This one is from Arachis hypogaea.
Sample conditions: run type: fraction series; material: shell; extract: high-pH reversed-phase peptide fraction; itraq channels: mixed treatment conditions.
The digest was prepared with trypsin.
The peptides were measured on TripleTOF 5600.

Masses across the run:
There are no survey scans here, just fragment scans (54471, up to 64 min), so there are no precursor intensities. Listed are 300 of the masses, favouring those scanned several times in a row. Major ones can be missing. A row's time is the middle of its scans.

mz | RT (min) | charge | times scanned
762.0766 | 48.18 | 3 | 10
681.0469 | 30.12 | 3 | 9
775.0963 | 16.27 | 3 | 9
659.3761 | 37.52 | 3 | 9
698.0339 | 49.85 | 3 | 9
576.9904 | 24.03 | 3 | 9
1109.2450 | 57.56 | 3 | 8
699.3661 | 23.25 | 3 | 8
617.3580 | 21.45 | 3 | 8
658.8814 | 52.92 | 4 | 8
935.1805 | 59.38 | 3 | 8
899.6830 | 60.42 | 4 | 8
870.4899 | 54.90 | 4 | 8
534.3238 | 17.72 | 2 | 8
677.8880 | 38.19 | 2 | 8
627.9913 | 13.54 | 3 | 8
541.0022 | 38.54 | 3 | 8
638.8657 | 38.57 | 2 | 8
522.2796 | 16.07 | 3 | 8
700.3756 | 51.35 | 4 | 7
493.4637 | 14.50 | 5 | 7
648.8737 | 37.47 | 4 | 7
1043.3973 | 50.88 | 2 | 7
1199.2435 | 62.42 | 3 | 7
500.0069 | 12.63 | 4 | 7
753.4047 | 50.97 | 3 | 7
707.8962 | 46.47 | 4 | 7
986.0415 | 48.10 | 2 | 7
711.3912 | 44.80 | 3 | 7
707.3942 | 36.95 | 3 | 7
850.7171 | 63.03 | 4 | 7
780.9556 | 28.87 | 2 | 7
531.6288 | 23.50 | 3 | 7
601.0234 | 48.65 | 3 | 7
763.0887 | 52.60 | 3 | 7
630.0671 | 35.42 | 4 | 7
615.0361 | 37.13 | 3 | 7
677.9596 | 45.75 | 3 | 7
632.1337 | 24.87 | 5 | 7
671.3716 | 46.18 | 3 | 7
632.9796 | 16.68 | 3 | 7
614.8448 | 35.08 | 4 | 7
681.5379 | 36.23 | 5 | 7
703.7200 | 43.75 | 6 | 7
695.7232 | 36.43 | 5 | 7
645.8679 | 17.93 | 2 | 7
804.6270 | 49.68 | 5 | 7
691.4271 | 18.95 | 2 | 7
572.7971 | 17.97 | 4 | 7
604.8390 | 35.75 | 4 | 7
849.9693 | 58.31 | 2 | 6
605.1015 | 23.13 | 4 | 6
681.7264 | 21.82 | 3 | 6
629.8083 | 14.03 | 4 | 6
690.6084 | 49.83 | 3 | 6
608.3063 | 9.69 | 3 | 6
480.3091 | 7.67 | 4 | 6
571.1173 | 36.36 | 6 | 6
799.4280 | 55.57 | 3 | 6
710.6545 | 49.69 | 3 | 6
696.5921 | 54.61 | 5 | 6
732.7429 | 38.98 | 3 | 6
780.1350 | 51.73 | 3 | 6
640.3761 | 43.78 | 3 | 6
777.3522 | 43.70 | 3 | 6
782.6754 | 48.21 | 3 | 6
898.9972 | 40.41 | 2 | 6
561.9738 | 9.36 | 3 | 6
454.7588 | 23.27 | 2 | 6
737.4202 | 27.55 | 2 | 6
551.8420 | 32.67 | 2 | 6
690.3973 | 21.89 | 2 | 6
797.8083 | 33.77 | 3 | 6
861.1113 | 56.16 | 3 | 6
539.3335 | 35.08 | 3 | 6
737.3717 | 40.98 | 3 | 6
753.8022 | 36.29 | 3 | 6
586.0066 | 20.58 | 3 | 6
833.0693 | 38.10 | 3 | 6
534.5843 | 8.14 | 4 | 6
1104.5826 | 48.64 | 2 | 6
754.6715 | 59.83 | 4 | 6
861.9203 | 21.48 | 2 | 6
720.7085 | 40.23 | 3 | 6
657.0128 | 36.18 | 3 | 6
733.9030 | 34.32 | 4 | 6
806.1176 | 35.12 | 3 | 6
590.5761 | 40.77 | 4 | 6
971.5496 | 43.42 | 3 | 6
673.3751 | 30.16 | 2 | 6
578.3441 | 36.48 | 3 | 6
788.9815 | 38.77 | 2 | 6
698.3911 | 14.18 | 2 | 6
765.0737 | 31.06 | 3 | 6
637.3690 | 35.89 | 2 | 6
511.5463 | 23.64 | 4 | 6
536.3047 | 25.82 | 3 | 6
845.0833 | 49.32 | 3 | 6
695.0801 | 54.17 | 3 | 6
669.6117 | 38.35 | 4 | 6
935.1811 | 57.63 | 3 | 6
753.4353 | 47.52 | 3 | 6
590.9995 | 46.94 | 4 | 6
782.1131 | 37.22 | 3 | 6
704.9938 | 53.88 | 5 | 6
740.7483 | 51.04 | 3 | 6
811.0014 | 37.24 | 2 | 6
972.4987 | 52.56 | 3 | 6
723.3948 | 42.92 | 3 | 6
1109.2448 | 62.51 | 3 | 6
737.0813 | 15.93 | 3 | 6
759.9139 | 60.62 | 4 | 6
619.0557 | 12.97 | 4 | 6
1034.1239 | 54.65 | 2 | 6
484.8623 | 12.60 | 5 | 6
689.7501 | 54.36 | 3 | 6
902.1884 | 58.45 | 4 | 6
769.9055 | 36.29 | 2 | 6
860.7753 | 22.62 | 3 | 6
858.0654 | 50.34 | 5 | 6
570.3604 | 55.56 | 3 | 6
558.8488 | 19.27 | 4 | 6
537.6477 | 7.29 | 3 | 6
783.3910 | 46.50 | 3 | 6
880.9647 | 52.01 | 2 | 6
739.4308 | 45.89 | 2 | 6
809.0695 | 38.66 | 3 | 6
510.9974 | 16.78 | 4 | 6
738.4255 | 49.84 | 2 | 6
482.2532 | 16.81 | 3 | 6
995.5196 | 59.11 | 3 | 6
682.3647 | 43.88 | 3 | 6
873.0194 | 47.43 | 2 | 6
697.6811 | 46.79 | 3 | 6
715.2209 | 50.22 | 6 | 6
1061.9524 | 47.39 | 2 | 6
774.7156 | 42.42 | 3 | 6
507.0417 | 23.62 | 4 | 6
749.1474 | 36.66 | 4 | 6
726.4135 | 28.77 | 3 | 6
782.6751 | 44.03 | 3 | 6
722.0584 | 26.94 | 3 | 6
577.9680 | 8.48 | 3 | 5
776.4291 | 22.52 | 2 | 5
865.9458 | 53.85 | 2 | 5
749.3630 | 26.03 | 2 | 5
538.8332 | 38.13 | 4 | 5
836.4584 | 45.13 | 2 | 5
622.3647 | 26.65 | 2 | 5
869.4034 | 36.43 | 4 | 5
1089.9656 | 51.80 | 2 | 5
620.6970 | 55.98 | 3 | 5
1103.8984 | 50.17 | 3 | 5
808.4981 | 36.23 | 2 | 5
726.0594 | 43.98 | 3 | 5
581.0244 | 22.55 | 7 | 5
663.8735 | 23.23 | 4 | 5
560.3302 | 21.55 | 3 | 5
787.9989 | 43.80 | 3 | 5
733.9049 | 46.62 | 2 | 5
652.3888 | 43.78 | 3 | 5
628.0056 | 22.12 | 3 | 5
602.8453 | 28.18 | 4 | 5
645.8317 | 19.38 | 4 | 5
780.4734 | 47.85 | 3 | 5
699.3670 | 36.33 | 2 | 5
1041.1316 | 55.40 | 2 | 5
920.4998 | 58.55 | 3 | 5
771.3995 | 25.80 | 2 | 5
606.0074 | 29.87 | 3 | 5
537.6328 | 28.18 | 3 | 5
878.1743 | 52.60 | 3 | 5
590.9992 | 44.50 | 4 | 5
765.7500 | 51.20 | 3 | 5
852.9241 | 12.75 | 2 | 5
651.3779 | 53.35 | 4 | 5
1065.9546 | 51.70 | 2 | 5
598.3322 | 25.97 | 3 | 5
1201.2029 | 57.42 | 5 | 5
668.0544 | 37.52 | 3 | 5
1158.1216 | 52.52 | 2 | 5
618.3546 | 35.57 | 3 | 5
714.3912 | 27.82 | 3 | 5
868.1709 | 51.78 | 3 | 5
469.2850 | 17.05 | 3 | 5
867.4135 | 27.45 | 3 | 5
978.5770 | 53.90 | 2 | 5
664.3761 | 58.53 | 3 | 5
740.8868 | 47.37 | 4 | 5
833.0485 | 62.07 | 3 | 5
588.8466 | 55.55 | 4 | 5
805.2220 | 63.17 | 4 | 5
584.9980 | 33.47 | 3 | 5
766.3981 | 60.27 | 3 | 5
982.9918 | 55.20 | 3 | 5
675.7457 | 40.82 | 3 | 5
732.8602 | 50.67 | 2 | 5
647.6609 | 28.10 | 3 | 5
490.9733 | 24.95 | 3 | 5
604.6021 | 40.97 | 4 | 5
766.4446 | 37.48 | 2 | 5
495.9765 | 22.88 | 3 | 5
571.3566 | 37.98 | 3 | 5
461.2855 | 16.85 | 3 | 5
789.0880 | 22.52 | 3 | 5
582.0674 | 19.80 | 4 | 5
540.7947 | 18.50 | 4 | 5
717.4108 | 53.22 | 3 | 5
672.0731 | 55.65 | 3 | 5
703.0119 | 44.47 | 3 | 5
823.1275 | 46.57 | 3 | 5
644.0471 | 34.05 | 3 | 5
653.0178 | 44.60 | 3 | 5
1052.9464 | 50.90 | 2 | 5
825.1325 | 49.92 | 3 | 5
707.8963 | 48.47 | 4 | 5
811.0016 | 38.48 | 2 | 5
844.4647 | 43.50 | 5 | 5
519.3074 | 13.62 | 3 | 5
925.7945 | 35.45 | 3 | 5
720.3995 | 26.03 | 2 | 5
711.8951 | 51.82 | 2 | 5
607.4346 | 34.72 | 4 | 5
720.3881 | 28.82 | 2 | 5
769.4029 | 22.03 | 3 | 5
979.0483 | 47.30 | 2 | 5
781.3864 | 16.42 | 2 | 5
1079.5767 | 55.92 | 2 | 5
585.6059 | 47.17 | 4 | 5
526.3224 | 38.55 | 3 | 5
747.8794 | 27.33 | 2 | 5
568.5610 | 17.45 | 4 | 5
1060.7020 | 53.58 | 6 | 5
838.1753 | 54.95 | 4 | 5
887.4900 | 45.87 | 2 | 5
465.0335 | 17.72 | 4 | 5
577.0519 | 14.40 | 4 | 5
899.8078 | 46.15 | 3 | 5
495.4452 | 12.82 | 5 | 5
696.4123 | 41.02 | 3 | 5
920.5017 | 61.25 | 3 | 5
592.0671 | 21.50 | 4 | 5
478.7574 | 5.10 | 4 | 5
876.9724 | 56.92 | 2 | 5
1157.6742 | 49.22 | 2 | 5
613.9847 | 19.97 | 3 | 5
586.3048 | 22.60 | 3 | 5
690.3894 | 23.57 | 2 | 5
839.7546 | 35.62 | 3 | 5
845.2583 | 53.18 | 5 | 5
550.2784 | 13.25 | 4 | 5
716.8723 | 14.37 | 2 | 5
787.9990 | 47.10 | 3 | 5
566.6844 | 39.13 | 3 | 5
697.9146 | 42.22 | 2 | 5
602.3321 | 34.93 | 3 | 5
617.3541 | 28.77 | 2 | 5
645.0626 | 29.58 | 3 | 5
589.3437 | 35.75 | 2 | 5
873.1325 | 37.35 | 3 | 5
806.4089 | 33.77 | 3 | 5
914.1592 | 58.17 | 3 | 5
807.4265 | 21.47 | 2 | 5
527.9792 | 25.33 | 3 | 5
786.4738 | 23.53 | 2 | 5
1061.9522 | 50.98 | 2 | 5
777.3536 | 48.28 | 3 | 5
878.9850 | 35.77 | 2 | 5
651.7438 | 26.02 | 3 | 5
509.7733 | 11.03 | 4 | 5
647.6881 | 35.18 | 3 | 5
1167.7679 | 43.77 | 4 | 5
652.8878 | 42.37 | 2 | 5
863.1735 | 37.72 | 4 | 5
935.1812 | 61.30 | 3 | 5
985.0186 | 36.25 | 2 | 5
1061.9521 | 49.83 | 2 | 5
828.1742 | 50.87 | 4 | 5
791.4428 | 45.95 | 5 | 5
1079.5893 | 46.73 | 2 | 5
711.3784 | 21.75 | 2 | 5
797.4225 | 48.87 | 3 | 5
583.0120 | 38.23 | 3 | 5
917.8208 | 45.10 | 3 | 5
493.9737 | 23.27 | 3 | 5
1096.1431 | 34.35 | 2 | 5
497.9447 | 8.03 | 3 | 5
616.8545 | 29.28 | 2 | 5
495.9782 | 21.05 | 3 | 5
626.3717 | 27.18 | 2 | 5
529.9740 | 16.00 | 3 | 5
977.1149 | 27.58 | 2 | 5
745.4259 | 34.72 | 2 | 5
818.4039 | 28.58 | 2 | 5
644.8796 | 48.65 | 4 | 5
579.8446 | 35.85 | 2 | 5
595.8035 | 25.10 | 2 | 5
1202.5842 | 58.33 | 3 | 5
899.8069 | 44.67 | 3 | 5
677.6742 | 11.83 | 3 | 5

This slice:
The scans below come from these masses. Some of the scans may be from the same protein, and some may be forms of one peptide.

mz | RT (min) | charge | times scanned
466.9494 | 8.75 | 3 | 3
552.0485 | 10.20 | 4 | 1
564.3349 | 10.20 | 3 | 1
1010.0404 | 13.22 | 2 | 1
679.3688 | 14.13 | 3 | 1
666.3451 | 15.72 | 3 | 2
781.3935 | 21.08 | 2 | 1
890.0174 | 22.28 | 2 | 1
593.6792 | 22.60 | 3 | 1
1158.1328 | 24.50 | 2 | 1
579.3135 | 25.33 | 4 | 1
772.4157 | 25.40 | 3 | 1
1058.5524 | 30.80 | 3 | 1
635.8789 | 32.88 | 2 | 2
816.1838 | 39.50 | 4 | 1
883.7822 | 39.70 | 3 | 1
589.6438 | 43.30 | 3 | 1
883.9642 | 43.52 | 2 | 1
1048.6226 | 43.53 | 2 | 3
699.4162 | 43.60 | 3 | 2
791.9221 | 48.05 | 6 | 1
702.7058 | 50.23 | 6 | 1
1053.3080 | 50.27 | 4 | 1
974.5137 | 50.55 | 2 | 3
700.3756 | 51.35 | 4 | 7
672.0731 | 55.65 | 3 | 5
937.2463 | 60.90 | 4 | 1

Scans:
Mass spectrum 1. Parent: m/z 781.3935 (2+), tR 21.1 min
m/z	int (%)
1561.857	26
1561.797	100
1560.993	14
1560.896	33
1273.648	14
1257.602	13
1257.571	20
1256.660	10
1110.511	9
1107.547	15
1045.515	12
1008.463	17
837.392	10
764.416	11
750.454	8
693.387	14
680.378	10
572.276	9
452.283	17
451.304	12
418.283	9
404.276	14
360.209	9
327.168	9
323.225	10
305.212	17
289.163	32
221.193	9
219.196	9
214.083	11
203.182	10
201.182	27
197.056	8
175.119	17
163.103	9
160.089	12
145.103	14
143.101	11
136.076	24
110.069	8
Likeliest peptide: (itraq8)-FVDEYSIDNR
Certainty: probable, 90%
Protein: Cytochrome P450 (Ahy_B07g088791, A0A444YFF6)
Identified fragments:
136.076 Y immonium
175.119 y1
289.163 y2
305.212 intact tag
452.283 b1
1045.515 b6
1110.511 y9
1273.648 b8
1561.797 precursor

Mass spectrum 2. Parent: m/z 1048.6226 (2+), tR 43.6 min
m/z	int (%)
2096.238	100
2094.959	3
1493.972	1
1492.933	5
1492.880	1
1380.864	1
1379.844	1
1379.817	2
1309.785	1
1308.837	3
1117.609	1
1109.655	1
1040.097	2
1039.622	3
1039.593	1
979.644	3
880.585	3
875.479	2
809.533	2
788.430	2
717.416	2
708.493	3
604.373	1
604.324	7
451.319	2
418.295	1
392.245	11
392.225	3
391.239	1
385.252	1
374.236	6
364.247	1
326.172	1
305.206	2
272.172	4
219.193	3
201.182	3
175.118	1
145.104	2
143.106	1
Likeliest peptide: (itraq8)-SPDIASLEVATPILIPR
Certainty: secure, 99%
Protein: FG-GAP repeat-containing protein (Ahy_B05g079284, A0A444Z9E2)
Identified fragments:
175.118 y1
272.172 y2
326.172 internal-PDI
364.247 a1
385.252 y3
392.245 b1
604.324 b3
717.416 b4
788.430 b5
809.533 y7
875.479 b6
979.644 y9
1039.622 precursor-H2O++
1040.097 precursor-NH3++
1117.609 b8
1379.817 y13
1492.933 y14
2096.238 precursor

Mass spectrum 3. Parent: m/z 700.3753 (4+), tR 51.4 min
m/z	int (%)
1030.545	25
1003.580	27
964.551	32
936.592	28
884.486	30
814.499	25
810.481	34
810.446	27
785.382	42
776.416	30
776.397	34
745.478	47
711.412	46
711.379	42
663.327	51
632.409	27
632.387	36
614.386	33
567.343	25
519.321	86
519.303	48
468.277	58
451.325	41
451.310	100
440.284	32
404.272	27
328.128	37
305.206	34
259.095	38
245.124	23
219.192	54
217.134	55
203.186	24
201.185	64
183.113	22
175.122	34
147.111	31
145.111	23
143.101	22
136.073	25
Likeliest peptide: (itraq8)-YVSGVATALLGSGEFSPDEYK(itraq8)
Certainty: probable, 90%
Protein: Uncharacterized protein (Ahy_B06g084263, A0A444YRF8)
Identified fragments:
136.073 Y immonium
440.284 a1
451.325 y1
468.277 b1
567.343 b2
614.386 y2
711.412 b4
810.481 b5
964.551 b7-H2O

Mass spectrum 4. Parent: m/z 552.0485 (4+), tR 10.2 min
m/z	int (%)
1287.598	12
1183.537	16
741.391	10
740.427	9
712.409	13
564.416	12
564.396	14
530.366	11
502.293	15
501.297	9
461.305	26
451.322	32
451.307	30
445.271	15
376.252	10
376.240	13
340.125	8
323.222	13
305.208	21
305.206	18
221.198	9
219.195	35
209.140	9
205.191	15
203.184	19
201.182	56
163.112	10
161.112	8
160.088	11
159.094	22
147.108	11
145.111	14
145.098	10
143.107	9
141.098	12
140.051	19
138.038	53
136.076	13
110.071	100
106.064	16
Likeliest peptide: unidentified

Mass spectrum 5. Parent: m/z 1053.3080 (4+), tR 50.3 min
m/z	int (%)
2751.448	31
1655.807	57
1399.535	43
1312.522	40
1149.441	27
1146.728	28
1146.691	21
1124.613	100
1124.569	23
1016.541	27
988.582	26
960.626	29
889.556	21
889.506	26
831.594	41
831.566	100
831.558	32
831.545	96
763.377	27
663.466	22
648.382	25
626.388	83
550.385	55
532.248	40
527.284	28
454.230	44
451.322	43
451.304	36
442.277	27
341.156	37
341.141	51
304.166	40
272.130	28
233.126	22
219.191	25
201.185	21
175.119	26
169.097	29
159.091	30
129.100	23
Likeliest peptide: (itraq8)-HALPSGEGAPYGVDISTGGIANSFTNFVWEPAIVK(itraq8)
Certainty: probable, 90%
Protein: T-complex protein 1 subunit eta (Ahy_B07g088363, A0A444YEC9)
Identified fragments:
159.091 W immonium
442.277 b1
451.322 y1
527.284 b8++
550.385 y2
626.388 b3
663.466 y3
831.558 y5
1124.613 b9
1146.691 y7
1655.807 b14
2751.448 y23-H2O

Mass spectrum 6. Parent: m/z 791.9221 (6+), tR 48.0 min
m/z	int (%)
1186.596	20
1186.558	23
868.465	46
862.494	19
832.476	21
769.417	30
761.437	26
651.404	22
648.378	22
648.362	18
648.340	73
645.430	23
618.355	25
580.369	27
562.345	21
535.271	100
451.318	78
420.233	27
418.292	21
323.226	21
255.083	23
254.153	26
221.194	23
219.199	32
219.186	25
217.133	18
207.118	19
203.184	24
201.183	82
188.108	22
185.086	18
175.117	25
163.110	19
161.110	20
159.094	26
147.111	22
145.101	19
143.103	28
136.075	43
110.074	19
Likeliest peptide: (itraq8)-DDLIAALTVNDK(itraq8)GDALNASYYHVVNPLTNTAVGAEVTHR
Certainty: uncertain, 60%
Protein: Mitochondrial outer membrane protein porin (Ahy_B04g073346, A0A444ZQB7), if the peptide is right
Identified fragments:
110.074 H immonium
136.075 Y immonium
175.117 y1
207.118 y3++
420.233 b1
535.271 b2
648.340 b3
761.437 b4
832.476 b5
868.465 y8

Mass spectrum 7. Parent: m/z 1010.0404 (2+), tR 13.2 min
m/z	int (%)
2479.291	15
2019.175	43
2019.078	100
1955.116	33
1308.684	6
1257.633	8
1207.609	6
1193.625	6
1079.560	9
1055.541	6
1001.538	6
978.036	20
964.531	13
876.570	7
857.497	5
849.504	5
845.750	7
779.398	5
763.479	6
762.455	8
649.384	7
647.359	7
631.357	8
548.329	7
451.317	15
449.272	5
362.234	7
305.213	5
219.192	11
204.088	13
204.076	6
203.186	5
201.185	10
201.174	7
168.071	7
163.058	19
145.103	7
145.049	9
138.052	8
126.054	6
Likeliest peptide: (itraq8)-GSVTISN(deam)DGATIM(ox)K(itraq8)
Certainty: secure, 99%
Protein: T-complex protein 1 subunit eta (Ahy_B07g088363, A0A444YEC9)
Identified fragments:
305.213 intact tag
362.234 b1
449.272 b2
451.317 y1
548.329 b3
649.384 b4
762.455 b5
849.504 b6
964.531 b7
1001.538 precursor-NH3++
1079.560 b8
1207.609 b10
1257.633 y9
1308.684 b11

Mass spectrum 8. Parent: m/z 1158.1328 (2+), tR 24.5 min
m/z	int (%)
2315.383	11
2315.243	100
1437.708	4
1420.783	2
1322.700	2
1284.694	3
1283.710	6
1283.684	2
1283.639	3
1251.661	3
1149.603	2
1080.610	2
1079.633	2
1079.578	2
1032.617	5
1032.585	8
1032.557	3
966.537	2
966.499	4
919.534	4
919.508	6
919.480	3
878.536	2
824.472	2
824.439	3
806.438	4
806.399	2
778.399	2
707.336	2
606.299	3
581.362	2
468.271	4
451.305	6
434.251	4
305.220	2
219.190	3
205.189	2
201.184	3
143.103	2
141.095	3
Likeliest peptide: (itraq8)-YLNEAALGDAN(deam)QDAIK(itraq8)
Certainty: uncertain, 40%
Other candidates: (itraq8)-YLNEAALGDANQDAIK(itraq8) at M+1, outside chance, 30%
Protein: Ribulose bisphosphate carboxylase/oxygenase activase, chloroplastic (Ahy_B07g087748, A0A444YCV9), if the peptide is right
Identified fragments (best match):
468.271 b1
581.362 b2
806.438 b4-H2O
824.439 b4
878.536 y5
966.537 b6
1079.633 b7
1149.603 precursor-NH3++
1251.661 b9
1322.700 b10
1420.783 y11
1437.708 b11
2315.243 precursor

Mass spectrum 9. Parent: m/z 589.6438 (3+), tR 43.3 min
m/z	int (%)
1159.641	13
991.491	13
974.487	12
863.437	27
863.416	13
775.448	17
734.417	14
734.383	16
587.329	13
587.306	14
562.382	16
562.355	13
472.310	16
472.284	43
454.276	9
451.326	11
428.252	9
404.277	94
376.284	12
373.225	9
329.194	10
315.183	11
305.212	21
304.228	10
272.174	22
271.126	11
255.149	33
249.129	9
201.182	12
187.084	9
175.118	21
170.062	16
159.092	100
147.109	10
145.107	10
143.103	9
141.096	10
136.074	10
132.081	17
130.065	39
Likeliest peptide: (itraq8)-VWWQEFDVTPR
Certainty: secure, 99%
Protein: B-like cyclin (Ahy_A04g020309, A0A445DHE7)
Identified fragments:
159.092 W immonium
175.118 y1
255.149 y2-NH3
272.174 y2
305.212 intact tag
373.225 y3
376.284 a1
404.277 b1
454.276 y4-H2O
472.284 y4
562.355 a2
587.306 y5
734.383 y6
863.416 y7
991.491 y8

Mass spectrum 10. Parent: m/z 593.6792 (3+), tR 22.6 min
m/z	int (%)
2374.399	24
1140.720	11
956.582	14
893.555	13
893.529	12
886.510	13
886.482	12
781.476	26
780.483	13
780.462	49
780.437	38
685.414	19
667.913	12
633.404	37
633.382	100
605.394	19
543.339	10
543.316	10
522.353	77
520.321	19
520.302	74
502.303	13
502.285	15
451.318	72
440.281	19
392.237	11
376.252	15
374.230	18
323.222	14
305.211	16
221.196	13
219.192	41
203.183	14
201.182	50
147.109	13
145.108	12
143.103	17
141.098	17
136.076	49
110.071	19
Likeliest peptide: (itraq8)-SQLFINSYAK(itraq8)
Certainty: secure, 99%
Protein: T-complex protein 1 subunit eta (Ahy_B07g088363, A0A444YEC9)
Identified fragments:
136.076 Y immonium
305.211 intact tag
392.237 b1
451.318 y1
502.285 b2-H2O
502.303 internal-QLFI
520.302 b2
522.353 y2
605.394 a3
633.382 b3
685.414 y3
780.462 b4
886.482 y5
893.529 b5

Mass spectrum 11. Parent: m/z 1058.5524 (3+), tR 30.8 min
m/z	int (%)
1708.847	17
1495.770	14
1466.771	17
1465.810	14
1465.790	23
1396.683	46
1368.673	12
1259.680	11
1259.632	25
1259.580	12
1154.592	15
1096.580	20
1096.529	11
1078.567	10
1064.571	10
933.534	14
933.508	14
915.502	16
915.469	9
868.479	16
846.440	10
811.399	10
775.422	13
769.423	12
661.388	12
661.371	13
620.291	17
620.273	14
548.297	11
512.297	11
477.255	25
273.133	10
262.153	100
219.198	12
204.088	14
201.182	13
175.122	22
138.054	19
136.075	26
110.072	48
Likeliest peptide: (itraq8)-GDALNASYYHVVNPLTNTAVGAEVTHR
Certainty: secure, 99%
Protein: Mitochondrial outer membrane protein porin (Ahy_B04g073346, A0A444ZQB7)
Identified fragments:
110.072 H immonium
136.075 Y immonium
175.122 y1
477.255 b2
512.297 y4
548.297 b3
661.388 b4
775.422 b5
846.440 b13-NH3++
868.479 y8
915.469 b7-H2O
933.508 b7
1078.567 b8-H2O
1096.580 b8
1154.592 y11
1259.632 b9
1396.683 b10
1465.790 y14
1495.770 b11
1708.847 b13

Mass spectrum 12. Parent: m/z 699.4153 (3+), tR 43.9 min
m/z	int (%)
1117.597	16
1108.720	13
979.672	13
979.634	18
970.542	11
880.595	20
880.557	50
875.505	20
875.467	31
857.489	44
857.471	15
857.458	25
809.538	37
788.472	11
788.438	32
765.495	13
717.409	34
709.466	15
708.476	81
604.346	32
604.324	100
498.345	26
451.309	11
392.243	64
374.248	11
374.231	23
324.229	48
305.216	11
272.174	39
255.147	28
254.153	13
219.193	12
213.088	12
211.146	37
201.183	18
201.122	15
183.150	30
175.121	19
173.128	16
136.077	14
Same neutral mass as scan 2, at another charge and at about the same time. The peaks in common include scan 2's b4, b5, b6, b8, y1, y2, y7 and y9.
Likeliest peptide: (itraq8)-SPDIASLEVATPILIPR
Certainty: secure, 99%
Protein: FG-GAP repeat-containing protein (Ahy_B05g079284, A0A444Z9E2)
Identified fragments:
173.128 internal-SL-CO
175.121 y1
183.150 internal-PI-CO
201.122 internal-SL
211.146 internal-PI
213.088 internal-PD
255.147 y2-NH3
272.174 y2
324.229 internal-PIL
392.243 b1
498.345 y4
604.324 b3
708.476 y6
717.409 b4
788.438 b5
809.538 y7
857.471 b6-H2O
875.467 b6
880.557 y8
970.542 b7-H2O
979.634 y9
1117.597 b8

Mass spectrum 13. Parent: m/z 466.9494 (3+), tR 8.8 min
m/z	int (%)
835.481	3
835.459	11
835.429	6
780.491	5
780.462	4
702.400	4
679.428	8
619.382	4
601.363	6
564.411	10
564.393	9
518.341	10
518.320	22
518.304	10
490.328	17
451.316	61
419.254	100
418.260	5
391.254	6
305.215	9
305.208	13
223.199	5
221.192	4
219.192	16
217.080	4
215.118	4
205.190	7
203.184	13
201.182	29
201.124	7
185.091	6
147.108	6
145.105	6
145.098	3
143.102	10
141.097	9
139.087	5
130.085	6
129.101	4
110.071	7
Likeliest peptide: (itraq8)-NVTTDIK(itraq8)
Certainty: secure, 99%
Protein: Mitochondrial outer membrane protein porin (Ahy_B04g073346, A0A444ZQB7)
Identified fragments:
201.124 internal-VT
305.215 intact tag
391.254 a1
419.254 b1
451.316 y1
490.328 a2
518.320 b2
564.411 y2
601.363 b3-H2O
619.382 b3
679.428 y3
702.400 b4-H2O
780.491 y4
835.459 b5

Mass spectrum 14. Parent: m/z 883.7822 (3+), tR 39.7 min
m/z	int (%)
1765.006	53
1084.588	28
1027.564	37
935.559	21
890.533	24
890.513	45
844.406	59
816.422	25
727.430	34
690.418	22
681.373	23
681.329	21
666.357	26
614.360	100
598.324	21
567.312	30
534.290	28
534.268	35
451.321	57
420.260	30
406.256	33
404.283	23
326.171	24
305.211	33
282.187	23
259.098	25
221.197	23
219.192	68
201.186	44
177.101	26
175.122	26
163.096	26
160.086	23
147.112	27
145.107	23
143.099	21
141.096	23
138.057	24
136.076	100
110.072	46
Likeliest peptide: (itraq8)-NDFYITGESYAGHYIPALASR
Certainty: probable, 90%
Protein: Carboxypeptidase (Ahy_B08g094020, A0A444Y7W6)
Identified fragments:
110.072 H immonium
136.076 Y immonium
175.122 y1
305.211 intact tag
534.290 b2
614.360 y6
816.422 a4
844.406 b4
890.513 y8
1027.564 y9
1084.588 y10

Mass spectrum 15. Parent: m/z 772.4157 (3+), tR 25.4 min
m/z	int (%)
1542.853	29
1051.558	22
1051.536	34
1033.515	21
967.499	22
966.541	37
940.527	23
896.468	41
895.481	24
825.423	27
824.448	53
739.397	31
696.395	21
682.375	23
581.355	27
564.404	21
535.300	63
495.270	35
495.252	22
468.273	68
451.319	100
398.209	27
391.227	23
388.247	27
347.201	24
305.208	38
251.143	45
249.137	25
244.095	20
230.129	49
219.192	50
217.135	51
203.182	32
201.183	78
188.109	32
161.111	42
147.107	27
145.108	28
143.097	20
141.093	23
Likeliest peptide: (itraq8)-YLN(deam)EAALGDANQDAIK(itraq8)
Certainty: secure, 98%
Protein: Ribulose bisphosphate carboxylase/oxygenase activase, chloroplastic (Ahy_B07g087748, A0A444YCV9)
Identified fragments:
451.319 y1
468.273 b1
564.404 y2
581.355 b2
696.395 b3
825.423 b4
896.468 b5
967.499 b6

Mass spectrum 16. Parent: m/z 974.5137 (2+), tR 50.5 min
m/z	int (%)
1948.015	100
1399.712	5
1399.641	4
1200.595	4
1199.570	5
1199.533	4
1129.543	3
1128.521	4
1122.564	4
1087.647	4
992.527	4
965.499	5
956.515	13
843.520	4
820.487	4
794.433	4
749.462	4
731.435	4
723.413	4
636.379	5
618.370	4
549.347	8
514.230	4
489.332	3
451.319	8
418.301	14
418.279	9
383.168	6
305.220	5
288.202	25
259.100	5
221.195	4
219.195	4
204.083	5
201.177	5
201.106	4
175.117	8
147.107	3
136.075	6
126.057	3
Likeliest peptide: (itraq8)-IMSIAGDINYYDIR
Certainty: secure, 99%
Protein: Carboxypeptidase (Ahy_B08g094020, A0A444Y7W6)
Identified fragments:
136.075 Y immonium
175.117 y1
288.202 y2
418.301 b1
549.347 b2
618.370 b3-H2O
636.379 b3
731.435 b4-H2O
749.462 b4
820.487 b5
965.499 precursor-H2O++
992.527 b7
1128.521 y9
1199.570 y10
1399.712 y12
1948.015 precursor

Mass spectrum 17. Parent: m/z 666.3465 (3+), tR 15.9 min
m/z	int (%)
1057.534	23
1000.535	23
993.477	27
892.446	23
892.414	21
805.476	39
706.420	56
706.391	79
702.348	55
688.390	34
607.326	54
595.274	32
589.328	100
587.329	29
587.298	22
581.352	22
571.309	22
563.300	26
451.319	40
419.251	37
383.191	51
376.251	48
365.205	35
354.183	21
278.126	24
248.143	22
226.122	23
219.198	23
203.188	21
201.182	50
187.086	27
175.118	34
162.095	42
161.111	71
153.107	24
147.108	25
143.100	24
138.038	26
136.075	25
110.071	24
Likeliest peptide: (itraq8)-NSTVVAGGGAIDM(ox)EISR
Certainty: probable, 90%
Protein: T-complex protein 1 subunit eta (Ahy_B07g088363, A0A444YEC9)
Identified fragments:
175.118 y1
419.251 b1
589.328 b3-H2O
607.326 b3
688.390 b4-H2O
706.391 b4
805.476 b5

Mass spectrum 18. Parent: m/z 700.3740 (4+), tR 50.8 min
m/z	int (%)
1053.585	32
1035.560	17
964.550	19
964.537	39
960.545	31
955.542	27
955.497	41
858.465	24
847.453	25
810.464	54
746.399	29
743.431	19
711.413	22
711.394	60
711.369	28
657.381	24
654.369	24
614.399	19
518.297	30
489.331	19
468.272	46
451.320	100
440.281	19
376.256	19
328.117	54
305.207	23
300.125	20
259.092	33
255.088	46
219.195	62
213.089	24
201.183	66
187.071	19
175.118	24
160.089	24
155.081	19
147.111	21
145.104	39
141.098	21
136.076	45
Same precursor as scan 3. Shared peaks include that scan's b1, b5 and y1.
Likeliest peptide: (itraq8)-YVSGVATALLGSGEFSPDEYK(itraq8)
Certainty: probable, 90%
Protein: Uncharacterized protein (Ahy_B06g084263, A0A444YRF8)
Identified fragments:
136.076 Y immonium
440.281 a1
451.320 y1
468.272 b1
654.369 b3
711.394 b4
743.431 y3
810.464 b5
858.465 y4
955.497 y5
964.537 b7-H2O
1035.560 b8-H2O
1053.585 b8

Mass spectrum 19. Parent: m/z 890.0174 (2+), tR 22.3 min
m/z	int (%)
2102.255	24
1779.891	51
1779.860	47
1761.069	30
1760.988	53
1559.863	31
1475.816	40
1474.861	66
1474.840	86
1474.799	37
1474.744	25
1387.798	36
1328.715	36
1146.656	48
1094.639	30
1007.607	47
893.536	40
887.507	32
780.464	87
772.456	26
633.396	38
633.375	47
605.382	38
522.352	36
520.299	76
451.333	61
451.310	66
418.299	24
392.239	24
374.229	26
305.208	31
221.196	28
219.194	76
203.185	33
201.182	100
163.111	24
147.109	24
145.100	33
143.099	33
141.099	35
Same neutral mass as scan 10, at another charge and at about the same time. Recurring here: that scan's b1, b2, b3, b4, b5, y1 and y2.
Likeliest peptide: (itraq8)-SQLFINSYAK(itraq8)
Certainty: secure, 99%
Protein: T-complex protein 1 subunit eta (Ahy_B07g088363, A0A444YEC9)
Identified fragments:
392.239 b1
451.310 y1
520.299 b2
522.352 y2
605.382 a3
633.396 b3
772.456 y4
780.464 b4
893.536 b5
1146.656 y7
1328.715 b9
1387.798 y9

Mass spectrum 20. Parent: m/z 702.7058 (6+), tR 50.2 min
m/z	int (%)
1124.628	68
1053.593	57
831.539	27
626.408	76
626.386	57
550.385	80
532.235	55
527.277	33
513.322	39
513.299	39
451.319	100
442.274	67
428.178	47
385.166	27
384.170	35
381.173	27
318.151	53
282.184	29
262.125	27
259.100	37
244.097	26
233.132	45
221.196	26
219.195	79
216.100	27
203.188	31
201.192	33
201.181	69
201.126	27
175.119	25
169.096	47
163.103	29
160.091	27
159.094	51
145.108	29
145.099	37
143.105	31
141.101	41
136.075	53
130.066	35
Likeliest peptide: (itraq8)-HALPSGEGAPYGVDISTGGIANSFTNFVWEPAIVK(itraq8) at M+1
Certainty: outside chance, 20%
Other candidates: (itraq8)-HALPSGEGAPYGVDISTGGIANSFTN(deam)FVWEPAIVK(itraq8), outside chance, 20%; (itraq8)-HALPSGEGAPYGVDISTGGIAN(deam)SFTNFVWEPAIVK(itraq8), outside chance, 20%
Protein: T-complex protein 1 subunit eta (Ahy_B07g088363, A0A444YEC9), if the peptide is right
Identified fragments (best match):
136.075 Y immonium
159.094 W immonium
428.178 internal-PSGEG
442.274 b1
451.319 y1
513.299 b2
527.277 b8++
532.235 internal-PYGVD
550.385 y2
626.386 b3
831.539 y5

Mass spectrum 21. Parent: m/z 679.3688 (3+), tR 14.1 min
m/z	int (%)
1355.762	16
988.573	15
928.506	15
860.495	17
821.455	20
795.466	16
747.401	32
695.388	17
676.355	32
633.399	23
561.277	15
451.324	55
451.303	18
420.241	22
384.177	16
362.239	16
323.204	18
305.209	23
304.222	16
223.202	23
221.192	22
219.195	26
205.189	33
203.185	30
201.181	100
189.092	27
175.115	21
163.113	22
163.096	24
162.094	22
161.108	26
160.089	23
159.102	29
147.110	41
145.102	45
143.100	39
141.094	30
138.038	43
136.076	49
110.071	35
Likeliest peptide: (itraq8)-DANAALQINPDSAK(itraq8)
Certainty: probable, 90%
Protein: STI1 domain-containing protein (Ahy_A01g002628, A0A445ERB3)
Identified fragments:
420.241 b1
451.324 y1
676.355 b4
747.401 b5
821.455 y5
860.495 b6

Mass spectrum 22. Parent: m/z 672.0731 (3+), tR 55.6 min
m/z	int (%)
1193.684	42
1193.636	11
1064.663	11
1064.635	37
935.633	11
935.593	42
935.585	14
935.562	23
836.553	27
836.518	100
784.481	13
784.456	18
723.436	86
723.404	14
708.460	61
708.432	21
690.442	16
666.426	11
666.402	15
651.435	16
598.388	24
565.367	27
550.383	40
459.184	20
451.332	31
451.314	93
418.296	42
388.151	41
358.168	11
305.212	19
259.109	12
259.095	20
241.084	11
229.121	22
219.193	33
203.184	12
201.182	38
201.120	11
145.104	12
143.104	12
Likeliest peptide: (itraq8)-LLYQLEELTRK(itraq8)
Certainty: uncertain, 60%
Protein: Uncharacterized protein (Ahy_A08g038982, A0A445BV48), if the peptide is right
Identified fragments:
305.212 intact tag
418.296 b1
451.314 y1
666.402 precursor-NH3+++
708.460 y3
935.585 b5
1064.635 b6
1193.684 b7

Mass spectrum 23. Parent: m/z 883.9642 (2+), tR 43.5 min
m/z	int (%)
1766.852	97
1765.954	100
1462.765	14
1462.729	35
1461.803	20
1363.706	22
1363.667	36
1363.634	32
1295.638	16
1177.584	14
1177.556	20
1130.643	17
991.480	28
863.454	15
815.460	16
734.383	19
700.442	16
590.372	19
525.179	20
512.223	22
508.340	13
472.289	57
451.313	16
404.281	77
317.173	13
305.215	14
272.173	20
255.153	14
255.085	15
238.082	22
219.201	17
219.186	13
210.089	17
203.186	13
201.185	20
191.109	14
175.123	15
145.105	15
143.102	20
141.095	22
The same neutral mass as scan 9, at another charge and at about the same time. Recurring here: that scan's b1, y2, y4, y6 and y8.
Likeliest peptide: (itraq8)-VWWQEFDVTPR
Certainty: secure, 99%
Protein: B-like cyclin (Ahy_A04g020309, A0A445DHE7)
Identified fragments:
272.173 y2
305.215 intact tag
404.281 b1
472.289 y4
590.372 b2
734.383 y6
991.480 y8
1177.556 y9
1295.638 b7
1363.634 y10

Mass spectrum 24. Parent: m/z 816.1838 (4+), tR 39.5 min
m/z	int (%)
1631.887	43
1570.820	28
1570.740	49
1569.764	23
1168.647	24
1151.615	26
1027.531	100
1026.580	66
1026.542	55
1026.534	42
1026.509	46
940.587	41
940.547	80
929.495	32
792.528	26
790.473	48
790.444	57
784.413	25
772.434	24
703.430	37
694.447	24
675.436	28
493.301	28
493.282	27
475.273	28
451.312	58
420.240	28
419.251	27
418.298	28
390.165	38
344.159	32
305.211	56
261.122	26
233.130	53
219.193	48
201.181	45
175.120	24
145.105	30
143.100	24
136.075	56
Likeliest peptide: (itraq8)-STPLSPYTMYEDLK(itraq8)PPASPSPAFR at M+1
Certainty: probable, 90%
Protein: NAD(P)-binding domain-containing protein (Ahy_B03g068152, A0A445A8S7)
Identified fragments:
136.075 Y immonium
175.120 y1
305.211 intact tag
475.273 b2-H2O
493.301 b2
675.436 a4
703.430 b4
790.473 b5
929.495 y9
1026.534 y10
1027.531 y10 isotope
1151.615 b8

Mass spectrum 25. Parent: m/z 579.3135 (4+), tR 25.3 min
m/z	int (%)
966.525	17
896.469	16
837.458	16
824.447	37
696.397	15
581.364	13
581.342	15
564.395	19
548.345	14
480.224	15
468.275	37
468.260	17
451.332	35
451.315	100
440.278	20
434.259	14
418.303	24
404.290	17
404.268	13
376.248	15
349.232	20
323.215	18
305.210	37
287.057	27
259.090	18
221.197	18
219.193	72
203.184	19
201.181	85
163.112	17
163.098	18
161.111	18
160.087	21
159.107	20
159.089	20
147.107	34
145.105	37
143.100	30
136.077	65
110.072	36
Compared with scan 15, the neutral mass is about 1.00 Da lighter. Shared peaks include scan 15's b1, b2, y1 and y2.
Likeliest peptide: (itraq8)-YLNEAALGDANQDAIK(itraq8)
Certainty: probable, 90%
Protein: Ribulose bisphosphate carboxylase/oxygenase activase, chloroplastic (Ahy_B07g087748, A0A444YCV9)
Identified fragments:
136.077 Y immonium
305.210 intact tag
440.278 a1
451.315 y1
468.275 b1
564.395 y2
581.364 b2
824.447 b4
966.525 b6

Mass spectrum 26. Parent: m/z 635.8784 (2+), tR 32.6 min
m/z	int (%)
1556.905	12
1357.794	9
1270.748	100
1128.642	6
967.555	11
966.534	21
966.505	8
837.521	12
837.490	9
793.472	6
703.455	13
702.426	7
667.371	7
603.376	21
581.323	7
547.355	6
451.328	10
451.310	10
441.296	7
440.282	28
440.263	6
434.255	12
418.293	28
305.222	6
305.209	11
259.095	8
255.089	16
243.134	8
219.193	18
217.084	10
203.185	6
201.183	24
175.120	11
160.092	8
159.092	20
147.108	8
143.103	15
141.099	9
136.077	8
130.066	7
Likeliest peptide: (itraq8)-EFIVFVGR
Certainty: probable, 90%
Protein: Longin domain-containing protein (Ahy_A03g014561, A0A445DY11)
Identified fragments:
175.120 y1
434.255 b1
581.323 b2
793.472 b4
837.490 y7
1270.748 precursor

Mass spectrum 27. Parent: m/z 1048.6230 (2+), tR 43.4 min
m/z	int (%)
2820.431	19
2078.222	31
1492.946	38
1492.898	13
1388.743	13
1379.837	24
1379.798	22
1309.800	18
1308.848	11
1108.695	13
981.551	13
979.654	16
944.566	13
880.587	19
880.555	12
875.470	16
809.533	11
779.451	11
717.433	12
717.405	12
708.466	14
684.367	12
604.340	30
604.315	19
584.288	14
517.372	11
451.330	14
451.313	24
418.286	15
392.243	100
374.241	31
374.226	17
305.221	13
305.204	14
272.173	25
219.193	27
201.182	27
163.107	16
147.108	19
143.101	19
The same precursor as scan 2 and at about the same time. Recurring here: scan 2's b1, b3, b4, b6, y2, y7 and y13.
Likeliest peptide: (itraq8)-SPDIASLEVATPILIPR
Certainty: secure, 99%
Protein: FG-GAP repeat-containing protein (Ahy_B05g079284, A0A444Z9E2)
Identified fragments:
272.173 y2
392.243 b1
604.315 b3
708.466 y6
717.405 b4
809.533 y7
875.470 b6
880.555 y8
1379.837 y13
1388.743 b11
1492.898 y14

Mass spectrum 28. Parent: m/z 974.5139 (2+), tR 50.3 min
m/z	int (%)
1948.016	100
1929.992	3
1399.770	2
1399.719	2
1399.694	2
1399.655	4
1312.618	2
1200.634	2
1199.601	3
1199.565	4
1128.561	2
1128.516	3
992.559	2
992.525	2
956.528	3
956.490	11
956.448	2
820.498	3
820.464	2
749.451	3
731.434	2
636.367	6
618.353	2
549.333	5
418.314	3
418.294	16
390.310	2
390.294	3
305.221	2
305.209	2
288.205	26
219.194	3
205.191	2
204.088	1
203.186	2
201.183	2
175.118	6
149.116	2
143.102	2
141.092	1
The same precursor as scan 16 and at about the same time. Recurring here: that scan's b4, b5, b7, y1, y2, y9, y10 and y12.
Likeliest peptide: (itraq8)-IMSIAGDINYYDIR
Certainty: secure, 99%
Protein: Carboxypeptidase (Ahy_B08g094020, A0A444Y7W6)
Identified fragments:
175.118 y1
288.205 y2
305.209 intact tag
390.294 a1
418.294 b1
549.333 b2
618.353 b3-H2O
636.367 b3
731.434 b4-H2O
749.451 b4
820.498 b5
956.490 y7
992.525 b7
1128.516 y9
1199.565 y10
1399.694 y12
1948.016 precursor

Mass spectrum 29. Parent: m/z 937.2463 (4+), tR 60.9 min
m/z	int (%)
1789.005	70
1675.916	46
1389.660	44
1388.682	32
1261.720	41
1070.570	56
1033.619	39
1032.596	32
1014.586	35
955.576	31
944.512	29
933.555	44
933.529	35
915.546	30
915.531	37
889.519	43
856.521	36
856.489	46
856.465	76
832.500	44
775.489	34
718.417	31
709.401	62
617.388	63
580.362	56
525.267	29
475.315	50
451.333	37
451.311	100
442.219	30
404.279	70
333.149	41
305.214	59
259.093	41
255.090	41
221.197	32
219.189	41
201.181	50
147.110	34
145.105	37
Likeliest peptide: (itraq8)-VAAATGGTVQTSVNNIIDEVLGTC(cam)DVFEEK(itraq8)
Certainty: probable, 90%
Protein: T-complex protein 1 subunit eta (Ahy_B07g088363, A0A444YEC9)
Identified fragments:
259.093 internal-EE
305.214 intact tag
404.279 b1
451.311 y1
475.315 b2
580.362 y2
617.388 b4
709.401 y3
856.465 y4
915.531 b8-H2O
933.529 b8
1014.586 b9-H2O
1032.596 b9
1070.570 y6
1261.720 b11
1388.682 y9
1675.916 b15
1789.005 b16

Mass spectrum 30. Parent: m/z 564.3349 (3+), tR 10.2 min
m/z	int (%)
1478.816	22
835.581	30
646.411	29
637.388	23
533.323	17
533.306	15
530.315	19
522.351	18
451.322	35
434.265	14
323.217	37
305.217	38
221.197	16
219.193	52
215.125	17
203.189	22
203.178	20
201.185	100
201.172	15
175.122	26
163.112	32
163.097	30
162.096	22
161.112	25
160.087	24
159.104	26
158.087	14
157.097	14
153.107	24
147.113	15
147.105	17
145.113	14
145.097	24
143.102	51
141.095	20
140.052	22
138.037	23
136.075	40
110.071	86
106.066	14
Likeliest peptide: (itraq8)-EVLVATHDAK(itraq8)
Certainty: secure, 99%
Protein: FG-GAP repeat-containing protein (Ahy_B05g079284, A0A444Z9E2)
Identified fragments:
110.071 H immonium
451.322 y1
522.351 y2
533.323 b2
637.388 y3
646.411 b3

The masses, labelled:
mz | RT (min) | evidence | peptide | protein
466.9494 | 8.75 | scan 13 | (itraq8)-NVTTDIK(itraq8) | Mitochondrial outer membrane protein porin (A0A444ZQB7)
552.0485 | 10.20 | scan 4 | not assigned | -
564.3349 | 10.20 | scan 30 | (itraq8)-EVLVATHDAK(itraq8) | FG-GAP repeat-containing protein (A0A444Z9E2)
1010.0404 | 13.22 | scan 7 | (itraq8)-GSVTISN(deam)DGATIM(ox)K(itraq8) | T-complex protein 1 subunit eta (A0A444YEC9)
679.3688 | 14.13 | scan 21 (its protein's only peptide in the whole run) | (itraq8)-DANAALQINPDSAK(itraq8) | STI1 domain-containing protein (A0A445ERB3) (rests on one peptide)
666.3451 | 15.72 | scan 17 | (itraq8)-NSTVVAGGGAIDM(ox)EISR | T-complex protein 1 subunit eta (A0A444YEC9)
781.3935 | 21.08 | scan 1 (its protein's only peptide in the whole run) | (itraq8)-FVDEYSIDNR | Cytochrome P450 (A0A444YFF6) (rests on one peptide)
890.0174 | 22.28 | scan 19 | (itraq8)-SQLFINSYAK(itraq8) | T-complex protein 1 subunit eta (A0A444YEC9)
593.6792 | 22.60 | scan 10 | (itraq8)-SQLFINSYAK(itraq8) | T-complex protein 1 subunit eta (A0A444YEC9)
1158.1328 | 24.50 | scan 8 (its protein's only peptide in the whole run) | (itraq8)-YLNEAALGDAN(deam)QDAIK(itraq8) (only a guess) | Ribulose bisphosphate carboxylase/oxygenase activase, chloroplastic (A0A444YCV9), if the peptide is right (rests on one peptide)
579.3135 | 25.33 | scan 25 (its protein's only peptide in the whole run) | (itraq8)-YLNEAALGDANQDAIK(itraq8) | Ribulose bisphosphate carboxylase/oxygenase activase, chloroplastic (A0A444YCV9) (rests on one peptide)
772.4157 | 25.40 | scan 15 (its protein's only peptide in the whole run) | (itraq8)-YLN(deam)EAALGDANQDAIK(itraq8) | Ribulose bisphosphate carboxylase/oxygenase activase, chloroplastic (A0A444YCV9) (rests on one peptide)
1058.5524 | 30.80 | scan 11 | (itraq8)-GDALNASYYHVVNPLTNTAVGAEVTHR | Mitochondrial outer membrane protein porin (A0A444ZQB7)
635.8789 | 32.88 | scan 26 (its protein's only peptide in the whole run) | (itraq8)-EFIVFVGR | Longin domain-containing protein (A0A445DY11) (rests on one peptide)
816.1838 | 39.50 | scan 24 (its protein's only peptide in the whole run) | (itraq8)-STPLSPYTMYEDLK(itraq8)PPASPSPAFR at M+1 | NAD(P)-binding domain-containing protein (A0A445A8S7) (rests on one peptide)
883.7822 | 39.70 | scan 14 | (itraq8)-NDFYITGESYAGHYIPALASR | Carboxypeptidase (A0A444Y7W6)
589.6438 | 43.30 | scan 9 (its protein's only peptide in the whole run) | (itraq8)-VWWQEFDVTPR | B-like cyclin (A0A445DHE7) (rests on one peptide)
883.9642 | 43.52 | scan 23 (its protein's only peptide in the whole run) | (itraq8)-VWWQEFDVTPR | B-like cyclin (A0A445DHE7) (rests on one peptide)
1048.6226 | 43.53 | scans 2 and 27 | (itraq8)-SPDIASLEVATPILIPR | FG-GAP repeat-containing protein (A0A444Z9E2)
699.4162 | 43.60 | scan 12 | (itraq8)-SPDIASLEVATPILIPR | FG-GAP repeat-containing protein (A0A444Z9E2)
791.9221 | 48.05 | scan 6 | (itraq8)-DDLIAALTVNDK(itraq8)GDALNASYYHVVNPLTNTAVGAEVTHR (uncertain) | Mitochondrial outer membrane protein porin (A0A444ZQB7), if the peptide is right
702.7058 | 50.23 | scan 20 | (itraq8)-HALPSGEGAPYGVDISTGGIANSFTNFVWEPAIVK(itraq8) at M+1 (only a guess) | T-complex protein 1 subunit eta (A0A444YEC9), if the peptide is right
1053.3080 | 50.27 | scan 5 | (itraq8)-HALPSGEGAPYGVDISTGGIANSFTNFVWEPAIVK(itraq8) | T-complex protein 1 subunit eta (A0A444YEC9)
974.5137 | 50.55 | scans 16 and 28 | (itraq8)-IMSIAGDINYYDIR | Carboxypeptidase (A0A444Y7W6)
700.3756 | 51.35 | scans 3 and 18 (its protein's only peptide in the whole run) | (itraq8)-YVSGVATALLGSGEFSPDEYK(itraq8) | Uncharacterized protein (A0A444YRF8) (rests on one peptide)
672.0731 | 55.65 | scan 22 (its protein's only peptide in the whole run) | (itraq8)-LLYQLEELTRK(itraq8) (uncertain) | Uncharacterized protein (A0A445BV48), if the peptide is right (rests on one peptide)
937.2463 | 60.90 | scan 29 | (itraq8)-VAAATGGTVQTSVNNIIDEVLGTC(cam)DVFEEK(itraq8) | T-complex protein 1 subunit eta (A0A444YEC9)

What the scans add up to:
- Scans 2, 12, 27 and 30: 2 peptides of FG-GAP repeat-containing protein (Ahy_B05g079284, A0A444Z9E2). These scans cover residues 63-72 and 500-516 of its 696 residues.
- Scans 5, 7, 10, 17, 19 and 29: 5 peptides of T-complex protein 1 subunit eta (Ahy_B07g088363, A0A444YEC9). These scans cover residues 57-70, 347-376, 427-443, 456-465 and 493-527 of its 585 residues. Scan 20 may belong here too.
- Scans 11 and 13: 2 peptides of Mitochondrial outer membrane protein porin (Ahy_B04g073346, A0A444ZQB7). These scans cover residues 64-70 and 179-205 of its 366 residues. Scan 6 may belong here too.
- Scans 14, 16 and 28: 2 peptides of Carboxypeptidase (Ahy_B08g094020, A0A444Y7W6). These scans cover residues 231-251 and 339-352 of its 518 residues.